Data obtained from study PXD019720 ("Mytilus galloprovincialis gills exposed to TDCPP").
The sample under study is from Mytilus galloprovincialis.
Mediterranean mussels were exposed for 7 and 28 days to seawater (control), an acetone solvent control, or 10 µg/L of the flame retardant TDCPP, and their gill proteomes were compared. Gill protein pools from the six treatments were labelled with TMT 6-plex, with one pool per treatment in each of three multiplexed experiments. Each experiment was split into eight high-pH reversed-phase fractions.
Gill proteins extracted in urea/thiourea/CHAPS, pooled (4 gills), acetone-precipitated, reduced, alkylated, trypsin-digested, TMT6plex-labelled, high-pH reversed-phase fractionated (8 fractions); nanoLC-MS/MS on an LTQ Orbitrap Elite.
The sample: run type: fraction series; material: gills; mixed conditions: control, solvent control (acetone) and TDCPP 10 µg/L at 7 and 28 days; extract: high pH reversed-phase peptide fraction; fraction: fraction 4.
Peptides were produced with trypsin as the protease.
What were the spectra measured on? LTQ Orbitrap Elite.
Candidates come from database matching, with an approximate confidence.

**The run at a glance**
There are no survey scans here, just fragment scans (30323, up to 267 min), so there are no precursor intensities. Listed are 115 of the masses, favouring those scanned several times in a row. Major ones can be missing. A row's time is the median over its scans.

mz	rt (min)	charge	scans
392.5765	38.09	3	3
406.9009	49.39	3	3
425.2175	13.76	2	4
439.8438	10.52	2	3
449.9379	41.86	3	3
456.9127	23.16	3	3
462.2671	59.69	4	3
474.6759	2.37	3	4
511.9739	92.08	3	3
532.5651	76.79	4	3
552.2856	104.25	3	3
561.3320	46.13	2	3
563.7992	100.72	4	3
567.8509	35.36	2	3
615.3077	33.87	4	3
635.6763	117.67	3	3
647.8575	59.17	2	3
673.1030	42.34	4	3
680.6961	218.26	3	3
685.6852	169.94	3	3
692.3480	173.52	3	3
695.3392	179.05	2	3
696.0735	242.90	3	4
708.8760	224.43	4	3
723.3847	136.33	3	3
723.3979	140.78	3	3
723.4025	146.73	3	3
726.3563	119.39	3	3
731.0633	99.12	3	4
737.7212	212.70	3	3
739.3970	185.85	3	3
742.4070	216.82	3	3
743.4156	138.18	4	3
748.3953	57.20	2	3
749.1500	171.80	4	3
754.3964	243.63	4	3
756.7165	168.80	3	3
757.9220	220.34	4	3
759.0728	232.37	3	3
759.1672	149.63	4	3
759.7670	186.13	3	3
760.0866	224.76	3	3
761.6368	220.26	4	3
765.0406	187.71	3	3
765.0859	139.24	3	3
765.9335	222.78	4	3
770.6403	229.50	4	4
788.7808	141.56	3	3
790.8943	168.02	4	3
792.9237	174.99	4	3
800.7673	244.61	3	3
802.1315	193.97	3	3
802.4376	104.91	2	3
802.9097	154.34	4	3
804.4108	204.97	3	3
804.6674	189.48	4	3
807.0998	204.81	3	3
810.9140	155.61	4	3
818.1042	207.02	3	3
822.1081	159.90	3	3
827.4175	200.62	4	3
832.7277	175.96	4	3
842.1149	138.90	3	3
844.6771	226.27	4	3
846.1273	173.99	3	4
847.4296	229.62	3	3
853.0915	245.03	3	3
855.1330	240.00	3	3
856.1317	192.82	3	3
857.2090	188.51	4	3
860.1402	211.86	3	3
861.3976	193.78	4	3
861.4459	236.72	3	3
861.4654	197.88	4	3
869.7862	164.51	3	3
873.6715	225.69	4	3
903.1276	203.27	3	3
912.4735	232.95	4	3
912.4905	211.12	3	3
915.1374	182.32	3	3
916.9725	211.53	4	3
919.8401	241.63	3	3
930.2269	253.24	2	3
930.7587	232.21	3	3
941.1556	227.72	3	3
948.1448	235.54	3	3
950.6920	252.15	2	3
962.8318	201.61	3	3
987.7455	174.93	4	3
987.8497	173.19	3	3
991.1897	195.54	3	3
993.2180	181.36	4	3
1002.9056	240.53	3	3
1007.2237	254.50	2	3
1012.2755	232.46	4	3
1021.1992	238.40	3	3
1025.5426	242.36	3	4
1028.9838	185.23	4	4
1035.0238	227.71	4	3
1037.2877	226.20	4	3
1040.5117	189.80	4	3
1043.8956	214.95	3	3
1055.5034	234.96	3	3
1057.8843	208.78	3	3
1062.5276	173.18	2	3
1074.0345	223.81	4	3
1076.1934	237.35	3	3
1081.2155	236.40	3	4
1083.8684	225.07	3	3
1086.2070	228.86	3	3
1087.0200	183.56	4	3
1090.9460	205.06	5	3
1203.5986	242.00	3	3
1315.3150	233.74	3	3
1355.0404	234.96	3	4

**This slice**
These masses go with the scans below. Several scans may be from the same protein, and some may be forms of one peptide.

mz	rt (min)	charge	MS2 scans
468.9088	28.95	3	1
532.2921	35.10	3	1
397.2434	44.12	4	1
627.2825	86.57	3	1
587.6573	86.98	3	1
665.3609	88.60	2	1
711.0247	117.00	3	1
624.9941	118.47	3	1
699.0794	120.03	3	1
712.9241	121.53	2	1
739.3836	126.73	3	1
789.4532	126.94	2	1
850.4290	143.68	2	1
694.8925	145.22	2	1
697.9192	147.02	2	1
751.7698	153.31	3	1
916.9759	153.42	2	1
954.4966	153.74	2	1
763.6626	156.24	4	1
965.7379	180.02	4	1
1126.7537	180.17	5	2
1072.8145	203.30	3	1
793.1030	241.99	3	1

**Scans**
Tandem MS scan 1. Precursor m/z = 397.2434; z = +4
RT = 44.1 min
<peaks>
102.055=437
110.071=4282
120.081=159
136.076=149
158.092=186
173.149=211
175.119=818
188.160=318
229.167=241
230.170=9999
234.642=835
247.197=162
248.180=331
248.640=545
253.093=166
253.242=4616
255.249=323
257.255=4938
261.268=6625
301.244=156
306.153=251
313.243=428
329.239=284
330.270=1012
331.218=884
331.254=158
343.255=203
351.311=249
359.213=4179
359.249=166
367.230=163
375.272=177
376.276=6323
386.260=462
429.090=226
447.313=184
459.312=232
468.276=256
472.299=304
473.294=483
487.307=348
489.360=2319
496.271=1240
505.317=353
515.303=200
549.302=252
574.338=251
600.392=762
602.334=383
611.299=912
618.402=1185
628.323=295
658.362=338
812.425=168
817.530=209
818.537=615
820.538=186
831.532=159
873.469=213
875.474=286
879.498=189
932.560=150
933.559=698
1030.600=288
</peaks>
Explained peaks:
230.170 intact tag
376.276 y1
110.071 immonium H
359.213 b1
489.360 y2
496.271 b2
618.402 y3
611.299 b3
331.218 a1
600.392 y3-H2O
248.640 b2++
102.055 immonium E
602.334 internal DK(+229.16)E
468.276 a2
549.302 b5++
306.153 b3++
359.249 y1-NH3
Candidate peptides:
* (+229.16)-EHDK(+229.16)ELK(+229.16)	firm
From: U-box domain-containing protein (MGAL_10B000890, A0A8B6HT28)

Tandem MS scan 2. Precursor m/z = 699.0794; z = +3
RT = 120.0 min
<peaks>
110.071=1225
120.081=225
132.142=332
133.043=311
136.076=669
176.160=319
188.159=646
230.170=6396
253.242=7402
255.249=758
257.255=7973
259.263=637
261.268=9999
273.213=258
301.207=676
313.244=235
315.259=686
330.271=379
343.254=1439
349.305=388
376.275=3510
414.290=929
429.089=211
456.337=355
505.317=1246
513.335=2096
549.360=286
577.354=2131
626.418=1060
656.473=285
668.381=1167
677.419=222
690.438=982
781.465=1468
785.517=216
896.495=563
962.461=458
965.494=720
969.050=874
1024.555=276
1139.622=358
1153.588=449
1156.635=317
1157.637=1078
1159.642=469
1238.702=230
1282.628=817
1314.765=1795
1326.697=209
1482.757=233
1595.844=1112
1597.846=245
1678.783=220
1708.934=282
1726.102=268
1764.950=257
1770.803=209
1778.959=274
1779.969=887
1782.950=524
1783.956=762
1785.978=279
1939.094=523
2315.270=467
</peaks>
Explained peaks:
230.170 intact tag
376.275 y1
1314.765 b7
781.465 y4
343.254 b1
505.317 y2
668.381 y3
1282.628 y8
315.259 a1
136.076 immonium Y
896.495 y5
1153.588 y7
456.337 b2
1024.555 y6
Candidate peptides:
* (+229.16)-ILK(+229.16)EEQDLYEK(+229.16)	firm
From: Myosin VI (MGAL_10B023042, A0A8B6H0Z6)
Apparently also in the isolation window: (+229.16)-ALYIC(+57.02)DGSK(+229.16)EESDEIIHK(+229.16) (4+, m/z 699.38): b2 414.290, y2 513.335, b3 577.354, y3 626.418, b4 690.438, b6 965.494, b10 1595.844

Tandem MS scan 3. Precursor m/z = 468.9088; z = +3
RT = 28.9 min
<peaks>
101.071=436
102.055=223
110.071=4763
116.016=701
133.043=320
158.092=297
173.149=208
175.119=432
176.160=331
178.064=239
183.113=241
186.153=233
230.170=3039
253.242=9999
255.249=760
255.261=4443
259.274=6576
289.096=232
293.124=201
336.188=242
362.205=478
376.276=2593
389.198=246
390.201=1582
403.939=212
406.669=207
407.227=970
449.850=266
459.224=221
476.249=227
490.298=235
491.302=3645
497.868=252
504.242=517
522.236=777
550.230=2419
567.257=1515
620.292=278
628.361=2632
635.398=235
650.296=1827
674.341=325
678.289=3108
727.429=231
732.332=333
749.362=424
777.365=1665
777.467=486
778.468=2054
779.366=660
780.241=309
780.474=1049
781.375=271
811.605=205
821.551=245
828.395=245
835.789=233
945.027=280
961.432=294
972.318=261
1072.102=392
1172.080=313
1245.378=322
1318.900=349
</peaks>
Explained peaks:
110.071 immonium H
491.302 y2
678.289 b3
230.170 intact tag
628.361 y3
376.276 y1
550.230 b2
650.296 a3
777.365 b4
390.201 b1
522.236 a2
362.205 a1
101.071 immonium Q
749.362 a4
133.043 immonium C(cam)
727.429 y4
Candidate peptides:
* (+229.16)-C(+57.02)C(+57.02)QVHDK(+229.16)	firm
From: phospholipase A2 (AM593_00911, A0A3L5TSU9)

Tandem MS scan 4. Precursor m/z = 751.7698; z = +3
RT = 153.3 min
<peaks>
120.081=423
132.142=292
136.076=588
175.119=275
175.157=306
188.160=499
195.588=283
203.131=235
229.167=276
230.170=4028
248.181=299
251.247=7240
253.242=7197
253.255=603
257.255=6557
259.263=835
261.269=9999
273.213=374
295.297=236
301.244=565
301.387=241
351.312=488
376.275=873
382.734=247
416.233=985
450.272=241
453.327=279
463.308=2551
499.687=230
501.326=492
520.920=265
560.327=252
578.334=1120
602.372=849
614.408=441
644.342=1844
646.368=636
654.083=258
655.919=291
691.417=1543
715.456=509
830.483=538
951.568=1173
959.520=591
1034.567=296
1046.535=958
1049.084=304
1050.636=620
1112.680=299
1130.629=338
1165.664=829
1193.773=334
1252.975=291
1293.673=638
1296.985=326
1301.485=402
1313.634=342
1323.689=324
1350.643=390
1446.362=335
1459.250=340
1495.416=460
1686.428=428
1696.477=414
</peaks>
Explained peaks:
230.170 intact tag
463.308 y2
644.342 b4
691.417 y4
951.568 y6
578.334 y3
416.233 b2
376.275 y1
1165.664 y8
1050.636 y7
501.326 a3
120.081 immonium F
273.213 a1
560.327 y3-H2O
Candidate peptides:
* (+229.16)-ADLDSK(+229.16)DVFILDSK(+229.16)	firm
From: Actin-modulator (MGAL_10B002664, A0A8B6D0L8)

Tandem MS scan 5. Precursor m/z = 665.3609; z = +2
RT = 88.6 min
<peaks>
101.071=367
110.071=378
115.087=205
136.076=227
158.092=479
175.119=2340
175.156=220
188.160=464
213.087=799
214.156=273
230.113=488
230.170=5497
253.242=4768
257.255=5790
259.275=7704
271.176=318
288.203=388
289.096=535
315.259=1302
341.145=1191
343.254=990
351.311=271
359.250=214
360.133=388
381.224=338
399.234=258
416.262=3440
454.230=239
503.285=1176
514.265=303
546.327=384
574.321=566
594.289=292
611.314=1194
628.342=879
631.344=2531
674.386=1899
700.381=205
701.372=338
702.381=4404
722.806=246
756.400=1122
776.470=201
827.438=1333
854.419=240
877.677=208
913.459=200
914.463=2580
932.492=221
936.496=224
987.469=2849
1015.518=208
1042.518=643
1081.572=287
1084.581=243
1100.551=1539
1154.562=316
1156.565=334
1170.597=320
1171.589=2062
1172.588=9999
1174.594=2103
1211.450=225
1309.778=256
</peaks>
Explained peaks:
230.170 intact tag
702.381 b5
416.262 y3
987.469 y9
914.463 b7
631.344 b4
175.119 y1
674.386 a5
827.438 y8
315.259 a1
611.314 y5-NH3
341.145 internal PDQ
503.285 b2
756.400 y7
343.254 b1
628.342 y5
1042.518 b8
574.321 b3
289.096 internal C(+57.02)AG
158.092 y1-NH3
288.203 y2
360.133 internal C(+57.02)AGA
546.327 a3
101.071 immonium Q
271.176 y2-NH3
514.265 y4-NH3
399.234 y3-NH3
454.230 internal PDQL
Candidate peptides:
* (+229.16)-LC(+57.02)AGAPDQLR	firm
From: Myosin VI (MGAL_10B023042, A0A8B6H0Z6)

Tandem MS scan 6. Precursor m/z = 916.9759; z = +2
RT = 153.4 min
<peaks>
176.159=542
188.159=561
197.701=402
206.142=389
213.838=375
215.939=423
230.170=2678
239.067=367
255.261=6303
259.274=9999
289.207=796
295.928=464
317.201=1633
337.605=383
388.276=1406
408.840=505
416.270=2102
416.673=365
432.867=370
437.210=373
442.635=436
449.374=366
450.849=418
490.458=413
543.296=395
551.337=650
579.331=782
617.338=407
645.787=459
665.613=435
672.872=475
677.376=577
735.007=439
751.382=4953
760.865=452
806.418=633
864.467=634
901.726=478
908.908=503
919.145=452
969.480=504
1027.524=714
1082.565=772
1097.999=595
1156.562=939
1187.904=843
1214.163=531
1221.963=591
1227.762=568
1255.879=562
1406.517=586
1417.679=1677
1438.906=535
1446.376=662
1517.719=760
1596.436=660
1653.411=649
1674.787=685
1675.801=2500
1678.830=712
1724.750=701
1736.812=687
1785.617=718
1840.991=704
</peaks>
Explained peaks:
751.382 b5
230.170 intact tag
416.270 b2
1417.679 y9
317.201 b1
388.276 a2
1156.562 b8
289.207 a1
579.331 b3
1082.565 y6
1027.524 b7
551.337 a3
864.467 b6
806.418 y4
677.376 y3
969.480 y5
Candidate peptides:
* (+229.16)-SVYGDIYEK(+229.16)DW	firm
From: Uncharacterized protein (MGAL_10B007170, A0A8B6D801)

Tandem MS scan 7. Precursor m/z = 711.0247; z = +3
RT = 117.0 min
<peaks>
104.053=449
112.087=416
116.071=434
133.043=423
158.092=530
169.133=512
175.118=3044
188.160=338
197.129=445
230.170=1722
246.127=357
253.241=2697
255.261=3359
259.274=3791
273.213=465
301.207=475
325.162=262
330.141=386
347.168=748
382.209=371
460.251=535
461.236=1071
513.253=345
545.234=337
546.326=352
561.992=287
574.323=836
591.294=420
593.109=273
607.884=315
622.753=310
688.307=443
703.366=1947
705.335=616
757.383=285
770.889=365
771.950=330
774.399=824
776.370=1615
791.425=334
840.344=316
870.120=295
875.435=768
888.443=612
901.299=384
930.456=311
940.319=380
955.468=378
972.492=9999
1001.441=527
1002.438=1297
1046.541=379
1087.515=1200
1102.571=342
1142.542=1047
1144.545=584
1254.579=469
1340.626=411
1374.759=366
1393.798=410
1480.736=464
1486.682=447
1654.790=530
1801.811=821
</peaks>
Explained peaks:
972.492 y9
175.118 y1
703.366 b4
230.170 intact tag
776.370 y7
1087.515 y10
461.236 b2
1142.542 b8-NH3
574.323 b3
774.399 b5
875.435 y8
347.168 y3
705.335 y6
888.443 b6
460.251 y4
158.092 y1-NH3
1654.790 b13-NH3
169.133 internal PV-CO
301.207 b1
273.213 a1
104.053 immonium M
197.129 internal PV
688.307 y6-NH3
133.043 immonium C(cam)
591.294 y5
112.087 immonium R-NH3
1340.626 y12-NH3
330.141 y3-NH3
955.468 y9-NH3
382.209 internal PVAN
770.889 b12++
546.326 a3
Candidate peptides:
* (+229.16)-AC(+57.02)LEANRDPVANMLGDR	firm
From: U-box domain-containing protein (MGAL_10B000890, A0A8B6HT28)

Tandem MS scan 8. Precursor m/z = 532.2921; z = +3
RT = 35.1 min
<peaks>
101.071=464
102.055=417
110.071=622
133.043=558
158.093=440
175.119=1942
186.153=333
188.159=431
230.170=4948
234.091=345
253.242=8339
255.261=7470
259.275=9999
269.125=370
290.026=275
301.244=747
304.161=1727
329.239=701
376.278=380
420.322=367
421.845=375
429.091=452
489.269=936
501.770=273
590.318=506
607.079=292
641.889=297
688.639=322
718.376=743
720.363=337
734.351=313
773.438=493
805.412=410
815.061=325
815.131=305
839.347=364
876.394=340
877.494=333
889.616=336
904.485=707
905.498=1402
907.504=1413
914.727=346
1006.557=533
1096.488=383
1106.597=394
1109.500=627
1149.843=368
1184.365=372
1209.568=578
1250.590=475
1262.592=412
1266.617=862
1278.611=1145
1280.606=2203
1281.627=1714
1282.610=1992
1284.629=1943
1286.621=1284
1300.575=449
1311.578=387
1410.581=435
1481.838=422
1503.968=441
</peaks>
Explained peaks:
230.170 intact tag
175.119 y1
304.161 y2
489.269 b2
301.244 a1
718.376 b4
329.239 b1
133.043 immonium C(cam)
590.318 b3
773.438 y4-NH3
101.071 immonium Q
158.093 y1-NH3
102.055 immonium E
805.412 b5
1106.597 y7
877.494 y5
Candidate peptides:
* (+229.16)-VC(+57.02)TQSK(+229.16)EER	good
From: Myosin VI (MGAL_10B023042, A0A8B6H0Z6)

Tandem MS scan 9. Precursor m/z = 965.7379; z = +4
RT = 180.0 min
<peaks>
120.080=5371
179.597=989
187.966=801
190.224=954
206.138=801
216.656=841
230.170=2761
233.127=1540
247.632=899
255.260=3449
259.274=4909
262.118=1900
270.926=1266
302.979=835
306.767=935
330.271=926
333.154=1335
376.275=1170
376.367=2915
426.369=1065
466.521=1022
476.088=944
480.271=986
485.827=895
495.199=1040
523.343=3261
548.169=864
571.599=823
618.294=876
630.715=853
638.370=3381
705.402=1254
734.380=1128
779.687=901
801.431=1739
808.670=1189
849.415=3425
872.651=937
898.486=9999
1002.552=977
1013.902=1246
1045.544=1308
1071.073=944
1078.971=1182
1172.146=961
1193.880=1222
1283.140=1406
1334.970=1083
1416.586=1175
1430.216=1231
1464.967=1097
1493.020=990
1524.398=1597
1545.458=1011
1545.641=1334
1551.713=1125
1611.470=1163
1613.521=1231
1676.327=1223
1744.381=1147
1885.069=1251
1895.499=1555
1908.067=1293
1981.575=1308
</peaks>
Explained peaks:
898.486 y5
120.080 immonium F
638.370 y3
523.343 y2
230.170 intact tag
262.118 b2
801.431 y4
333.154 b3
1045.544 y6
376.275 y1
1071.073 y13++
618.294 b9++
Candidate peptides:
* FNAADEDK(+229.16)DGALNEK(+229.16)EYVAFEFPYDFK(+229.16)	good
From: Reticulocalbin-3 (MGAL_10B027368, A0A8B6F3F2)

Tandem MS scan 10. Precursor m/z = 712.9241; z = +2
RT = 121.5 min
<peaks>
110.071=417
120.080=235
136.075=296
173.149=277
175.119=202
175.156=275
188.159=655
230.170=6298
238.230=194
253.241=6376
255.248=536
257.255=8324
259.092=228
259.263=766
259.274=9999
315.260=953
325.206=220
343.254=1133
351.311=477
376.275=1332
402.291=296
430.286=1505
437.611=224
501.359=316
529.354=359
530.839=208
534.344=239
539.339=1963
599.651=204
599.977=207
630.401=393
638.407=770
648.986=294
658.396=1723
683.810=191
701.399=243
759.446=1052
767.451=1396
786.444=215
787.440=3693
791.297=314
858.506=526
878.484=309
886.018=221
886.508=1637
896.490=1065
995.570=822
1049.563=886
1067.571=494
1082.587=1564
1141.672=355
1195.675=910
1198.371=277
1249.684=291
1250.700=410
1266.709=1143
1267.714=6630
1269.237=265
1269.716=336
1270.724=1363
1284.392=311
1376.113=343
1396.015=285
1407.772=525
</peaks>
Explained peaks:
230.170 intact tag
787.440 b5
539.339 y2
658.396 b4
886.508 b6
1082.587 y7
430.286 b2
767.451 y4
376.275 y1
343.254 b1
896.490 y5
759.446 a5
315.260 a1
1049.563 b7
638.407 y3
858.506 a6
630.401 a4
529.354 b3
501.359 a3
878.484 y5-H2O
402.291 a2
136.075 immonium Y
Candidate peptides:
* (+229.16)-LSVEEVYK(+229.16)	firm
From: Isoleucine--tRNA ligase, cytoplasmic (MGAL_10B019699, A0A8B6DZ60)

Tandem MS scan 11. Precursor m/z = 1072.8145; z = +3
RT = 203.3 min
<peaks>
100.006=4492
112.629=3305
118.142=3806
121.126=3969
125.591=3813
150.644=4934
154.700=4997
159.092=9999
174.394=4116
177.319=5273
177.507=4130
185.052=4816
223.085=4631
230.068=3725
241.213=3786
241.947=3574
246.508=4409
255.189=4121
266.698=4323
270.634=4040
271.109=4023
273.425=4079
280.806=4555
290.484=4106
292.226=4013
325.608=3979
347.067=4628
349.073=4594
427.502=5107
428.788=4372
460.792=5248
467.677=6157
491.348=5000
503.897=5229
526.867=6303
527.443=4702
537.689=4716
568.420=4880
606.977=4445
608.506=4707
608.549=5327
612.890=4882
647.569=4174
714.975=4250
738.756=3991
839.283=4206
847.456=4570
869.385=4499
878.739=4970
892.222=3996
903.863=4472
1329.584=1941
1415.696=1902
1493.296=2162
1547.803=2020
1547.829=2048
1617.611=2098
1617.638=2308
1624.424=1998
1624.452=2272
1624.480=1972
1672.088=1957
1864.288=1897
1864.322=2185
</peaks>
Explained peaks: -
Candidate peptides: none found

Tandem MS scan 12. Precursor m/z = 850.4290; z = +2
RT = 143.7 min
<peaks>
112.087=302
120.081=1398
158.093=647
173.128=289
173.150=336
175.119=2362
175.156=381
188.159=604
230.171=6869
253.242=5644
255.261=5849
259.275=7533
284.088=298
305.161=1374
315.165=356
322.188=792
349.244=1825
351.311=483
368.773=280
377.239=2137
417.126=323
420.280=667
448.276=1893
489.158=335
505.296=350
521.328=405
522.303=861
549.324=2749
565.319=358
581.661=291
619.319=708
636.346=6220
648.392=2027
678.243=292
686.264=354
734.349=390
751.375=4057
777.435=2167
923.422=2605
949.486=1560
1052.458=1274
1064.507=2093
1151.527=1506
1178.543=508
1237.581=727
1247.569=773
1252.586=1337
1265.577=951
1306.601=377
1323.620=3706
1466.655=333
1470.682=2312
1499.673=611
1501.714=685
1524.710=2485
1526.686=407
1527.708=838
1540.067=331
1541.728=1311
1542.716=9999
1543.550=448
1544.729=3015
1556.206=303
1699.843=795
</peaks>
Explained peaks:
230.171 intact tag
636.346 y5
751.375 y6
1323.620 y12
549.324 b3
923.422 y8
175.119 y1
777.435 b5
377.239 b1
1064.507 b8
648.392 b4
448.276 b2
349.244 a1
949.486 b7
1151.527 y10
120.081 immonium F
305.161 y2-NH3
1252.586 y11
1052.458 y9
1265.577 b10
522.303 y4
1699.843 precursor
322.188 y2
1247.569 b10-H2O
619.319 y5-NH3
420.280 a2
158.093 y1-NH3
1178.543 b9
521.328 a3
734.349 y6-NH3
1306.601 y12-NH3
315.165 internal NSI
417.126 internal EGDD
112.087 immonium R-NH3
Candidate peptides:
* (+229.16)-FATVEGDDNSIFR	firm
From: U-box domain-containing protein (MGAL_10B000890, A0A8B6HT28)

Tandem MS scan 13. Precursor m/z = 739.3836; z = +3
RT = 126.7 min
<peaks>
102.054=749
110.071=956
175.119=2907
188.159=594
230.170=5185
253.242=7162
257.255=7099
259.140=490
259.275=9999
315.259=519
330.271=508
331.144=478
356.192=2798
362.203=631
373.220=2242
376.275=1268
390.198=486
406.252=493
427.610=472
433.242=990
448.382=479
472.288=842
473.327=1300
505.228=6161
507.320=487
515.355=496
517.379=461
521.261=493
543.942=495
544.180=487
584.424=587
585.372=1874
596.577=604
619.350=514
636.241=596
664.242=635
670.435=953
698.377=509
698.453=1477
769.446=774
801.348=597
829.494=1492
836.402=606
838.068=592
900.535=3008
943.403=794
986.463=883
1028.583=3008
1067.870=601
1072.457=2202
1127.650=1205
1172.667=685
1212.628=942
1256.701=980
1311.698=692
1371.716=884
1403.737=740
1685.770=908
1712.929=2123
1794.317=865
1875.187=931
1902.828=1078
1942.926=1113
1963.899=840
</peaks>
Explained peaks:
505.228 b2
230.170 intact tag
900.535 y8
1028.583 y9
175.119 y1
356.192 y3-NH3
373.220 y3
1072.457 b7-NH3
585.372 y5
829.494 y7
698.453 y6
1127.650 y10
1256.701 y11
1371.716 y12
472.288 y4
943.403 b6-NH3
102.054 immonium E
362.203 a1
406.252 y7-H2O++
259.140 y2-NH3
390.198 b1
331.144 internal QAM
Candidate peptides:
* (+229.16)-C(+57.02)DPSRDEVQAMIIVPTR	firm
From: RNA helicase (MGAL_10B063379, A0A126Q9D7)

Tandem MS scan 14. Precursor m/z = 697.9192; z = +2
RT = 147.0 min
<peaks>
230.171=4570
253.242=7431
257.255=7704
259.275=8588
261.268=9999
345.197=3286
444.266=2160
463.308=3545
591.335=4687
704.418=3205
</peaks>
Explained peaks:
591.335 b3
230.171 intact tag
463.308 y2
345.197 b1
704.418 b4
444.266 b2
Candidate peptides:
* (+229.16)-DVFILDSK(+229.16)	firm
From: Actin-modulator (MGAL_10B002664, A0A8B6D0L8)

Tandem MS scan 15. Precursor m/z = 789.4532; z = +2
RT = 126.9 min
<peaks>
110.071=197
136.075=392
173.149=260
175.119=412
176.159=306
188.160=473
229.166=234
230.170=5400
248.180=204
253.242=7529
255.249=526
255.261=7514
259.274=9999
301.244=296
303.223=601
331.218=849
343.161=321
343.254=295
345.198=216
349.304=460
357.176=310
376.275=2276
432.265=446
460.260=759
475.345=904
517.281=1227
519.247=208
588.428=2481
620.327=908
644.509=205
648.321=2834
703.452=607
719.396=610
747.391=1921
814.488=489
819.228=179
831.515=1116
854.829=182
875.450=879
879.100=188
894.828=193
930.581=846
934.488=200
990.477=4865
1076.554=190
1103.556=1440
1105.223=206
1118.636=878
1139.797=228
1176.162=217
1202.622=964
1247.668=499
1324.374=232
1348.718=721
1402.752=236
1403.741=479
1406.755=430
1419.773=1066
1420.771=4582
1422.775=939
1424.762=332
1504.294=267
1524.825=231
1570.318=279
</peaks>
Explained peaks:
230.170 intact tag
990.477 b7
648.321 b4
588.428 y3
376.275 y1
747.391 b5
1103.556 b8
517.281 b3
831.515 y5
1202.622 b9
620.327 a4
475.345 y2
875.450 b6
1118.636 y8
331.218 b1
930.581 y6
460.260 b2
719.396 a5
703.452 y4
303.223 a1
814.488 y5-NH3
432.265 a2
343.161 internal VQD
357.176 internal QDL
Candidate peptides:
* (+229.16)-TEGMVQDLVK(+229.16)	firm
From: U-box domain-containing protein (MGAL_10B000890, A0A8B6HT28)

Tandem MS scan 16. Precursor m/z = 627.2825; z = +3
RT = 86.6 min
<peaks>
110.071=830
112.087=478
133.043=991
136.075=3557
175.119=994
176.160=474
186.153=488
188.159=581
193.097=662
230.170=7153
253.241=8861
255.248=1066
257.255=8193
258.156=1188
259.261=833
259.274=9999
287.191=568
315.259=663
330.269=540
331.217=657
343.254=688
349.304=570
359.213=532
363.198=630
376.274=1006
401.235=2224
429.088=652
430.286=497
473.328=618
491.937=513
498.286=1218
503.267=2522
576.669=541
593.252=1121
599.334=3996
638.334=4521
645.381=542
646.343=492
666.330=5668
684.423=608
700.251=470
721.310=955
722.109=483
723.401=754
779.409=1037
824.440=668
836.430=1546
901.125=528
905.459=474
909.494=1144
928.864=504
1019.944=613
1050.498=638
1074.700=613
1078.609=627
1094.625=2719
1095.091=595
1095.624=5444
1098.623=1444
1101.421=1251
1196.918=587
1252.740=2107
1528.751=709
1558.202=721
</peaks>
Explained peaks:
230.170 intact tag
666.330 b4
638.334 a4
136.075 immonium Y
503.267 b3
836.430 b6
1101.421 y9
258.156 y2-H2O
593.252 y5
779.409 b5
175.119 y1
133.043 immonium C(cam)
721.310 y6
331.217 a1
363.198 y3
359.213 b1
112.087 immonium R-NH3
Candidate peptides:
* (+229.16)-ESGYIGC(+57.02)YQDDSTR	firm
From: WSC domain-containing protein (MGAL_10B078032, A0A8B6CJD5)

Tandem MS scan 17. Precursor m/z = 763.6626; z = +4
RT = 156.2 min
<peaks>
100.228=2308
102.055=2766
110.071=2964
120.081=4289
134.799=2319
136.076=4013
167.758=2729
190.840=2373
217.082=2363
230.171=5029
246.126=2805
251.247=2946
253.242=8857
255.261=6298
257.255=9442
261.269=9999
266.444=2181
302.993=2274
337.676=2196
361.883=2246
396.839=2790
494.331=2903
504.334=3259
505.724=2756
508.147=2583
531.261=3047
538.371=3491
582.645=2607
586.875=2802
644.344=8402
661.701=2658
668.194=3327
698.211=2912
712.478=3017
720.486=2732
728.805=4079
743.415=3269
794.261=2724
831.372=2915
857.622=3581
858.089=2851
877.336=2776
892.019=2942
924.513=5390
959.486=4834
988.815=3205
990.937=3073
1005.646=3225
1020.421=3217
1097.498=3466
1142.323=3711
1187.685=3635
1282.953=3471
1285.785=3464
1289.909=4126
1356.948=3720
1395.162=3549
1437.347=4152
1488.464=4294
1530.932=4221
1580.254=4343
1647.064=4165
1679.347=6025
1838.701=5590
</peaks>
Explained peaks:
644.344 b4
924.513 y5
230.171 intact tag
959.486 b7
120.081 immonium F
743.415 b5
504.334 y2
531.261 b3
102.055 immonium E
Candidate peptides:
* (+229.16)-GEDLVSEETAGK(+229.16)DQPLFC(+57.02)LQK(+229.16)	good
From: U-box domain-containing protein (MGAL_10B000890, A0A8B6HT28)

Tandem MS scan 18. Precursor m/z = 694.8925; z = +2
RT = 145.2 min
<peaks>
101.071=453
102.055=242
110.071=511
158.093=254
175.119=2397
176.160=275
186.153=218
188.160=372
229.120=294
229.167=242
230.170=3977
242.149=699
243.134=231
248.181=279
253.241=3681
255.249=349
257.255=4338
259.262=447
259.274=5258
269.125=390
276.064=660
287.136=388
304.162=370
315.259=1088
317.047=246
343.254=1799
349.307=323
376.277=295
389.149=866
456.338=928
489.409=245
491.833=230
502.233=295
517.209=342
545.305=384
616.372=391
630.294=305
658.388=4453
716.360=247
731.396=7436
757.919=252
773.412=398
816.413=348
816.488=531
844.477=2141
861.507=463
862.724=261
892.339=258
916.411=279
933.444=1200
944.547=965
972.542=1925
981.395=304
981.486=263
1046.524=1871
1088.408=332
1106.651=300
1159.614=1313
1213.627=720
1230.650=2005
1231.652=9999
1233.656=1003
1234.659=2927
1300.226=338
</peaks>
Explained peaks:
731.396 b4
658.388 y5
230.170 intact tag
175.119 y1
844.477 b5
972.542 b6
1046.524 y8
343.254 b1
933.444 y7
315.259 a1
944.547 a6
456.338 b2
389.149 internal LC(+57.02)D
816.488 a5
101.071 immonium Q
773.412 y6
616.372 b3
287.136 y2-NH3
545.305 y4
304.162 y2
517.209 internal C(+57.02)DLQ
502.233 internal LC(+57.02)DL
916.411 y7-NH3
158.093 y1-NH3
102.055 immonium E
Candidate peptides:
* (+229.16)-LLC(+57.02)DLQIER	firm
From: B box-type domain-containing protein (MGAL_10B070757, A0A8B6FTZ3)

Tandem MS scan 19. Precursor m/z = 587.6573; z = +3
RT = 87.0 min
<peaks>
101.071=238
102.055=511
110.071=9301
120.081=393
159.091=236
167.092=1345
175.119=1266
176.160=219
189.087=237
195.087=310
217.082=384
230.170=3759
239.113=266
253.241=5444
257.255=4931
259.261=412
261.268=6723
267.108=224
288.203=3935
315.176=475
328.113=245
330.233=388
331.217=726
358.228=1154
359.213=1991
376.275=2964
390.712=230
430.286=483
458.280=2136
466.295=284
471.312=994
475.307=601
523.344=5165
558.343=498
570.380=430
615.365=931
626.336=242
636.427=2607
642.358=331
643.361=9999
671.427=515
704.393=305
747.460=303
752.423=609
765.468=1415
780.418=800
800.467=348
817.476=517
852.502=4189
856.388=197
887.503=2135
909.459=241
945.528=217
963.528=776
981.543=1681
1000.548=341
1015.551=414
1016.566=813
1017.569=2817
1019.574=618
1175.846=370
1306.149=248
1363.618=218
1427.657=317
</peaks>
Explained peaks:
643.361 b4
110.071 immonium H
523.344 y2
852.502 y5
230.170 intact tag
376.275 y1
636.427 y3
458.280 b2
359.213 b1
981.543 y6
765.468 y4
167.092 internal GH-CO
615.365 a4
780.418 b5
963.528 y6-H2O
331.217 a1
752.423 a5
102.055 immonium E
558.343 a3
430.286 a2
120.081 immonium F
217.082 internal ES
195.087 internal GH
747.460 y4-H2O
239.113 internal HE-CO
626.336 b4-NH3
909.459 b6
101.071 immonium Q
189.087 internal ES-CO
390.712 b5++
267.108 internal HE
Candidate peptides:
* (+229.16)-EVQGHESELFK(+229.16)	firm
From: Actin-modulator (MGAL_10B002664, A0A8B6D0L8)

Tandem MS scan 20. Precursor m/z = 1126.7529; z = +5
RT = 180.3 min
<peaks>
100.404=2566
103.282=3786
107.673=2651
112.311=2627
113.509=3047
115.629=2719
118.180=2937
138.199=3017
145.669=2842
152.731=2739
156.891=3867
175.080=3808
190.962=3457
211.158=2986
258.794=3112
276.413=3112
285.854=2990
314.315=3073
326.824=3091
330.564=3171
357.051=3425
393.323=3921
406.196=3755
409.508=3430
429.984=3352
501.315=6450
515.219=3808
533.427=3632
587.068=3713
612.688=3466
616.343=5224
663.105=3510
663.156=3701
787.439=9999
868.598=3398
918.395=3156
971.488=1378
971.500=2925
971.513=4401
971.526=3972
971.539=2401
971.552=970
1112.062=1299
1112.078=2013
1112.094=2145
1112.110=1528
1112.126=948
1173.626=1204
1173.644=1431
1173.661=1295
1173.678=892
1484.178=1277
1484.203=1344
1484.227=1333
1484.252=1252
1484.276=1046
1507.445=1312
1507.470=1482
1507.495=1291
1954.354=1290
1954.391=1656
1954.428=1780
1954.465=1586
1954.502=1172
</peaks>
Explained peaks: -
Candidate peptides: not identified

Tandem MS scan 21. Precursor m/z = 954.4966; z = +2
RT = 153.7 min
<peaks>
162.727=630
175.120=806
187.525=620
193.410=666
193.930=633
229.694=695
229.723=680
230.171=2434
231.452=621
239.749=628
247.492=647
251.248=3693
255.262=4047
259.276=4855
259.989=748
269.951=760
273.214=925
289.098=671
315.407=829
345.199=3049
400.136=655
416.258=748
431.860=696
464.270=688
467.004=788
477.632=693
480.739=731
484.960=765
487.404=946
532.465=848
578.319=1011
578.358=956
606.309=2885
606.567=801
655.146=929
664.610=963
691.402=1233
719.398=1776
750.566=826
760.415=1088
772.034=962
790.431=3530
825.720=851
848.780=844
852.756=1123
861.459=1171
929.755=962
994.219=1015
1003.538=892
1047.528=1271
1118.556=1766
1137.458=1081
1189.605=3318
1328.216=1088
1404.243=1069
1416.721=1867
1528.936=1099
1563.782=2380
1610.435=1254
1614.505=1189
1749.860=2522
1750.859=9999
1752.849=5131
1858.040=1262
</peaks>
Explained peaks:
790.431 b5
1189.605 y10
345.199 b1
606.309 b3
230.171 intact tag
1563.782 y13
1416.721 y12
719.398 b4
1118.556 y9
1047.528 b7
691.402 a4
861.459 y7
760.415 y6
578.319 a3
175.120 y1
464.270 a2
Candidate peptides:
* (+229.16)-DFNLAQETC(+57.02)QLAIR	firm
From: U-box domain-containing protein (MGAL_10B000890, A0A8B6HT28)

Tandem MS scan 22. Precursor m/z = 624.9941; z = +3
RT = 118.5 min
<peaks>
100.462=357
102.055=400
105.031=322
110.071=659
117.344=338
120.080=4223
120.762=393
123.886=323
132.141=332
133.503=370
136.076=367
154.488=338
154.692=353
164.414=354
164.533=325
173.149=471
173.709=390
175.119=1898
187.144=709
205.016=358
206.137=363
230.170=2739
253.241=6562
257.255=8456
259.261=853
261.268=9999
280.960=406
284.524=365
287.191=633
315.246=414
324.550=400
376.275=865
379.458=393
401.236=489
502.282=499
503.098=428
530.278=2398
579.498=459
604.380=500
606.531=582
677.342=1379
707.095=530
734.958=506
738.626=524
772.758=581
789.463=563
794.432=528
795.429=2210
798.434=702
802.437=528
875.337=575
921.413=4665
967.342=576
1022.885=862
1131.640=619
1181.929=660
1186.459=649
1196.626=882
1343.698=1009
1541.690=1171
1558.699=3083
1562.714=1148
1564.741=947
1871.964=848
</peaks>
Explained peaks:
921.413 b6
120.080 immonium F
230.170 intact tag
530.278 b3
175.119 y1
677.342 b4
1343.698 y8
1196.626 y7
287.191 b1
502.282 a3
401.236 b2
102.055 immonium E
Candidate peptides:
* (+229.16)-GNEFEDFC(+57.02)LK(+229.16)R	firm
From: RNA helicase (MGAL_10B063379, A0A126Q9D7)

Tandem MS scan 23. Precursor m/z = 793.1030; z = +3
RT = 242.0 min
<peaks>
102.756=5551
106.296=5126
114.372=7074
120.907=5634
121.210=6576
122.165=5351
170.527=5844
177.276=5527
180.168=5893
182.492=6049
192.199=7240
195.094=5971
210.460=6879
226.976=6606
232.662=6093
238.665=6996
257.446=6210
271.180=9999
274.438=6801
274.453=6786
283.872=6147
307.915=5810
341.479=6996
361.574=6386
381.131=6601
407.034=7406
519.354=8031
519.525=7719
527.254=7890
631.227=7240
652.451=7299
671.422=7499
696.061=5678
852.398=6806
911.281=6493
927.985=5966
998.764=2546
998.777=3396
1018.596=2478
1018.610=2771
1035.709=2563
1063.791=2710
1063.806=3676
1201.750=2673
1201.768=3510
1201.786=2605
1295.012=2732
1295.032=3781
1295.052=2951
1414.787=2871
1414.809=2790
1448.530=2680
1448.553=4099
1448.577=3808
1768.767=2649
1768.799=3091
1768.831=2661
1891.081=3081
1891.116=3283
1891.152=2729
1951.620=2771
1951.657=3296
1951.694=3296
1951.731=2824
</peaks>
Explained peaks: -
Candidate peptides: no reliable match

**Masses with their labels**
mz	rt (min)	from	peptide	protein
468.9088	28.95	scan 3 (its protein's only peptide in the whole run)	(+229.16)-C(+57.02)C(+57.02)QVHDK(+229.16)	phospholipase A2 (A0A3L5TSU9) (rests on one peptide)
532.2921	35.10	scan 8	(+229.16)-VC(+57.02)TQSK(+229.16)EER	Myosin VI (A0A8B6H0Z6)
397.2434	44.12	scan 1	(+229.16)-EHDK(+229.16)ELK(+229.16)	U-box domain-containing protein (A0A8B6HT28)
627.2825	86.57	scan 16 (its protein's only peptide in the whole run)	(+229.16)-ESGYIGC(+57.02)YQDDSTR	WSC domain-containing protein (A0A8B6CJD5) (rests on one peptide)
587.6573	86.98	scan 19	(+229.16)-EVQGHESELFK(+229.16)	Actin-modulator (A0A8B6D0L8)
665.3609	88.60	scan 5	(+229.16)-LC(+57.02)AGAPDQLR	Myosin VI (A0A8B6H0Z6)
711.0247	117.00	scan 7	(+229.16)-AC(+57.02)LEANRDPVANMLGDR	U-box domain-containing protein (A0A8B6HT28)
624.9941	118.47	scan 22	(+229.16)-GNEFEDFC(+57.02)LK(+229.16)R	RNA helicase (A0A126Q9D7)
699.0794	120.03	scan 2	(+229.16)-ILK(+229.16)EEQDLYEK(+229.16)	Myosin VI (A0A8B6H0Z6)
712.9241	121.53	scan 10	(+229.16)-LSVEEVYK(+229.16)	Isoleucine--tRNA ligase, cytoplasmic (A0A8B6DZ60)
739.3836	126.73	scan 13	(+229.16)-C(+57.02)DPSRDEVQAMIIVPTR	RNA helicase (A0A126Q9D7)
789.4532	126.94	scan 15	(+229.16)-TEGMVQDLVK(+229.16)	U-box domain-containing protein (A0A8B6HT28)
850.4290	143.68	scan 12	(+229.16)-FATVEGDDNSIFR	U-box domain-containing protein (A0A8B6HT28)
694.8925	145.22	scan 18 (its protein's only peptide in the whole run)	(+229.16)-LLC(+57.02)DLQIER	B box-type domain-containing protein (A0A8B6FTZ3) (rests on one peptide)
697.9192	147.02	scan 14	(+229.16)-DVFILDSK(+229.16)	Actin-modulator (A0A8B6D0L8)
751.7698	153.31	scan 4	(+229.16)-ADLDSK(+229.16)DVFILDSK(+229.16)	Actin-modulator (A0A8B6D0L8)
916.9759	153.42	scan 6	(+229.16)-SVYGDIYEK(+229.16)DW	Uncharacterized protein (A0A8B6D801)
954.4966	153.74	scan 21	(+229.16)-DFNLAQETC(+57.02)QLAIR	U-box domain-containing protein (A0A8B6HT28)
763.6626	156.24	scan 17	(+229.16)-GEDLVSEETAGK(+229.16)DQPLFC(+57.02)LQK(+229.16)	U-box domain-containing protein (A0A8B6HT28)
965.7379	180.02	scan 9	FNAADEDK(+229.16)DGALNEK(+229.16)EYVAFEFPYDFK(+229.16)	Reticulocalbin-3 (A0A8B6F3F2)
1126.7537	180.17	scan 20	unknown	-
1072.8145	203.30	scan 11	unknown	-
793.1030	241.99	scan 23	unknown	-

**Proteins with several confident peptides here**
- Scans 1, 7, 12, 15, 17 and 21: 6 peptides of U-box domain-containing protein (MGAL_10B000890, A0A8B6HT28). These scans cover residues 78-98, 131-160, 502-515, 570-576 and 692-701 of its 1065 residues.
- Scans 2, 5 and 8: 3 peptides of Myosin VI (MGAL_10B023042, A0A8B6H0Z6). These scans cover residues 236-244, 252-261 and 490-500 of its 1258 residues.
- Scans 4, 14 and 19: 3 peptides of Actin-modulator (MGAL_10B002664, A0A8B6D0L8). These scans cover residues 129-139 and 299-312 of its 367 residues.
- Scans 13 and 22: 2 peptides of RNA helicase (MGAL_10B063379, A0A126Q9D7). These scans cover residues 55-65 and 118-134 of its 443 residues.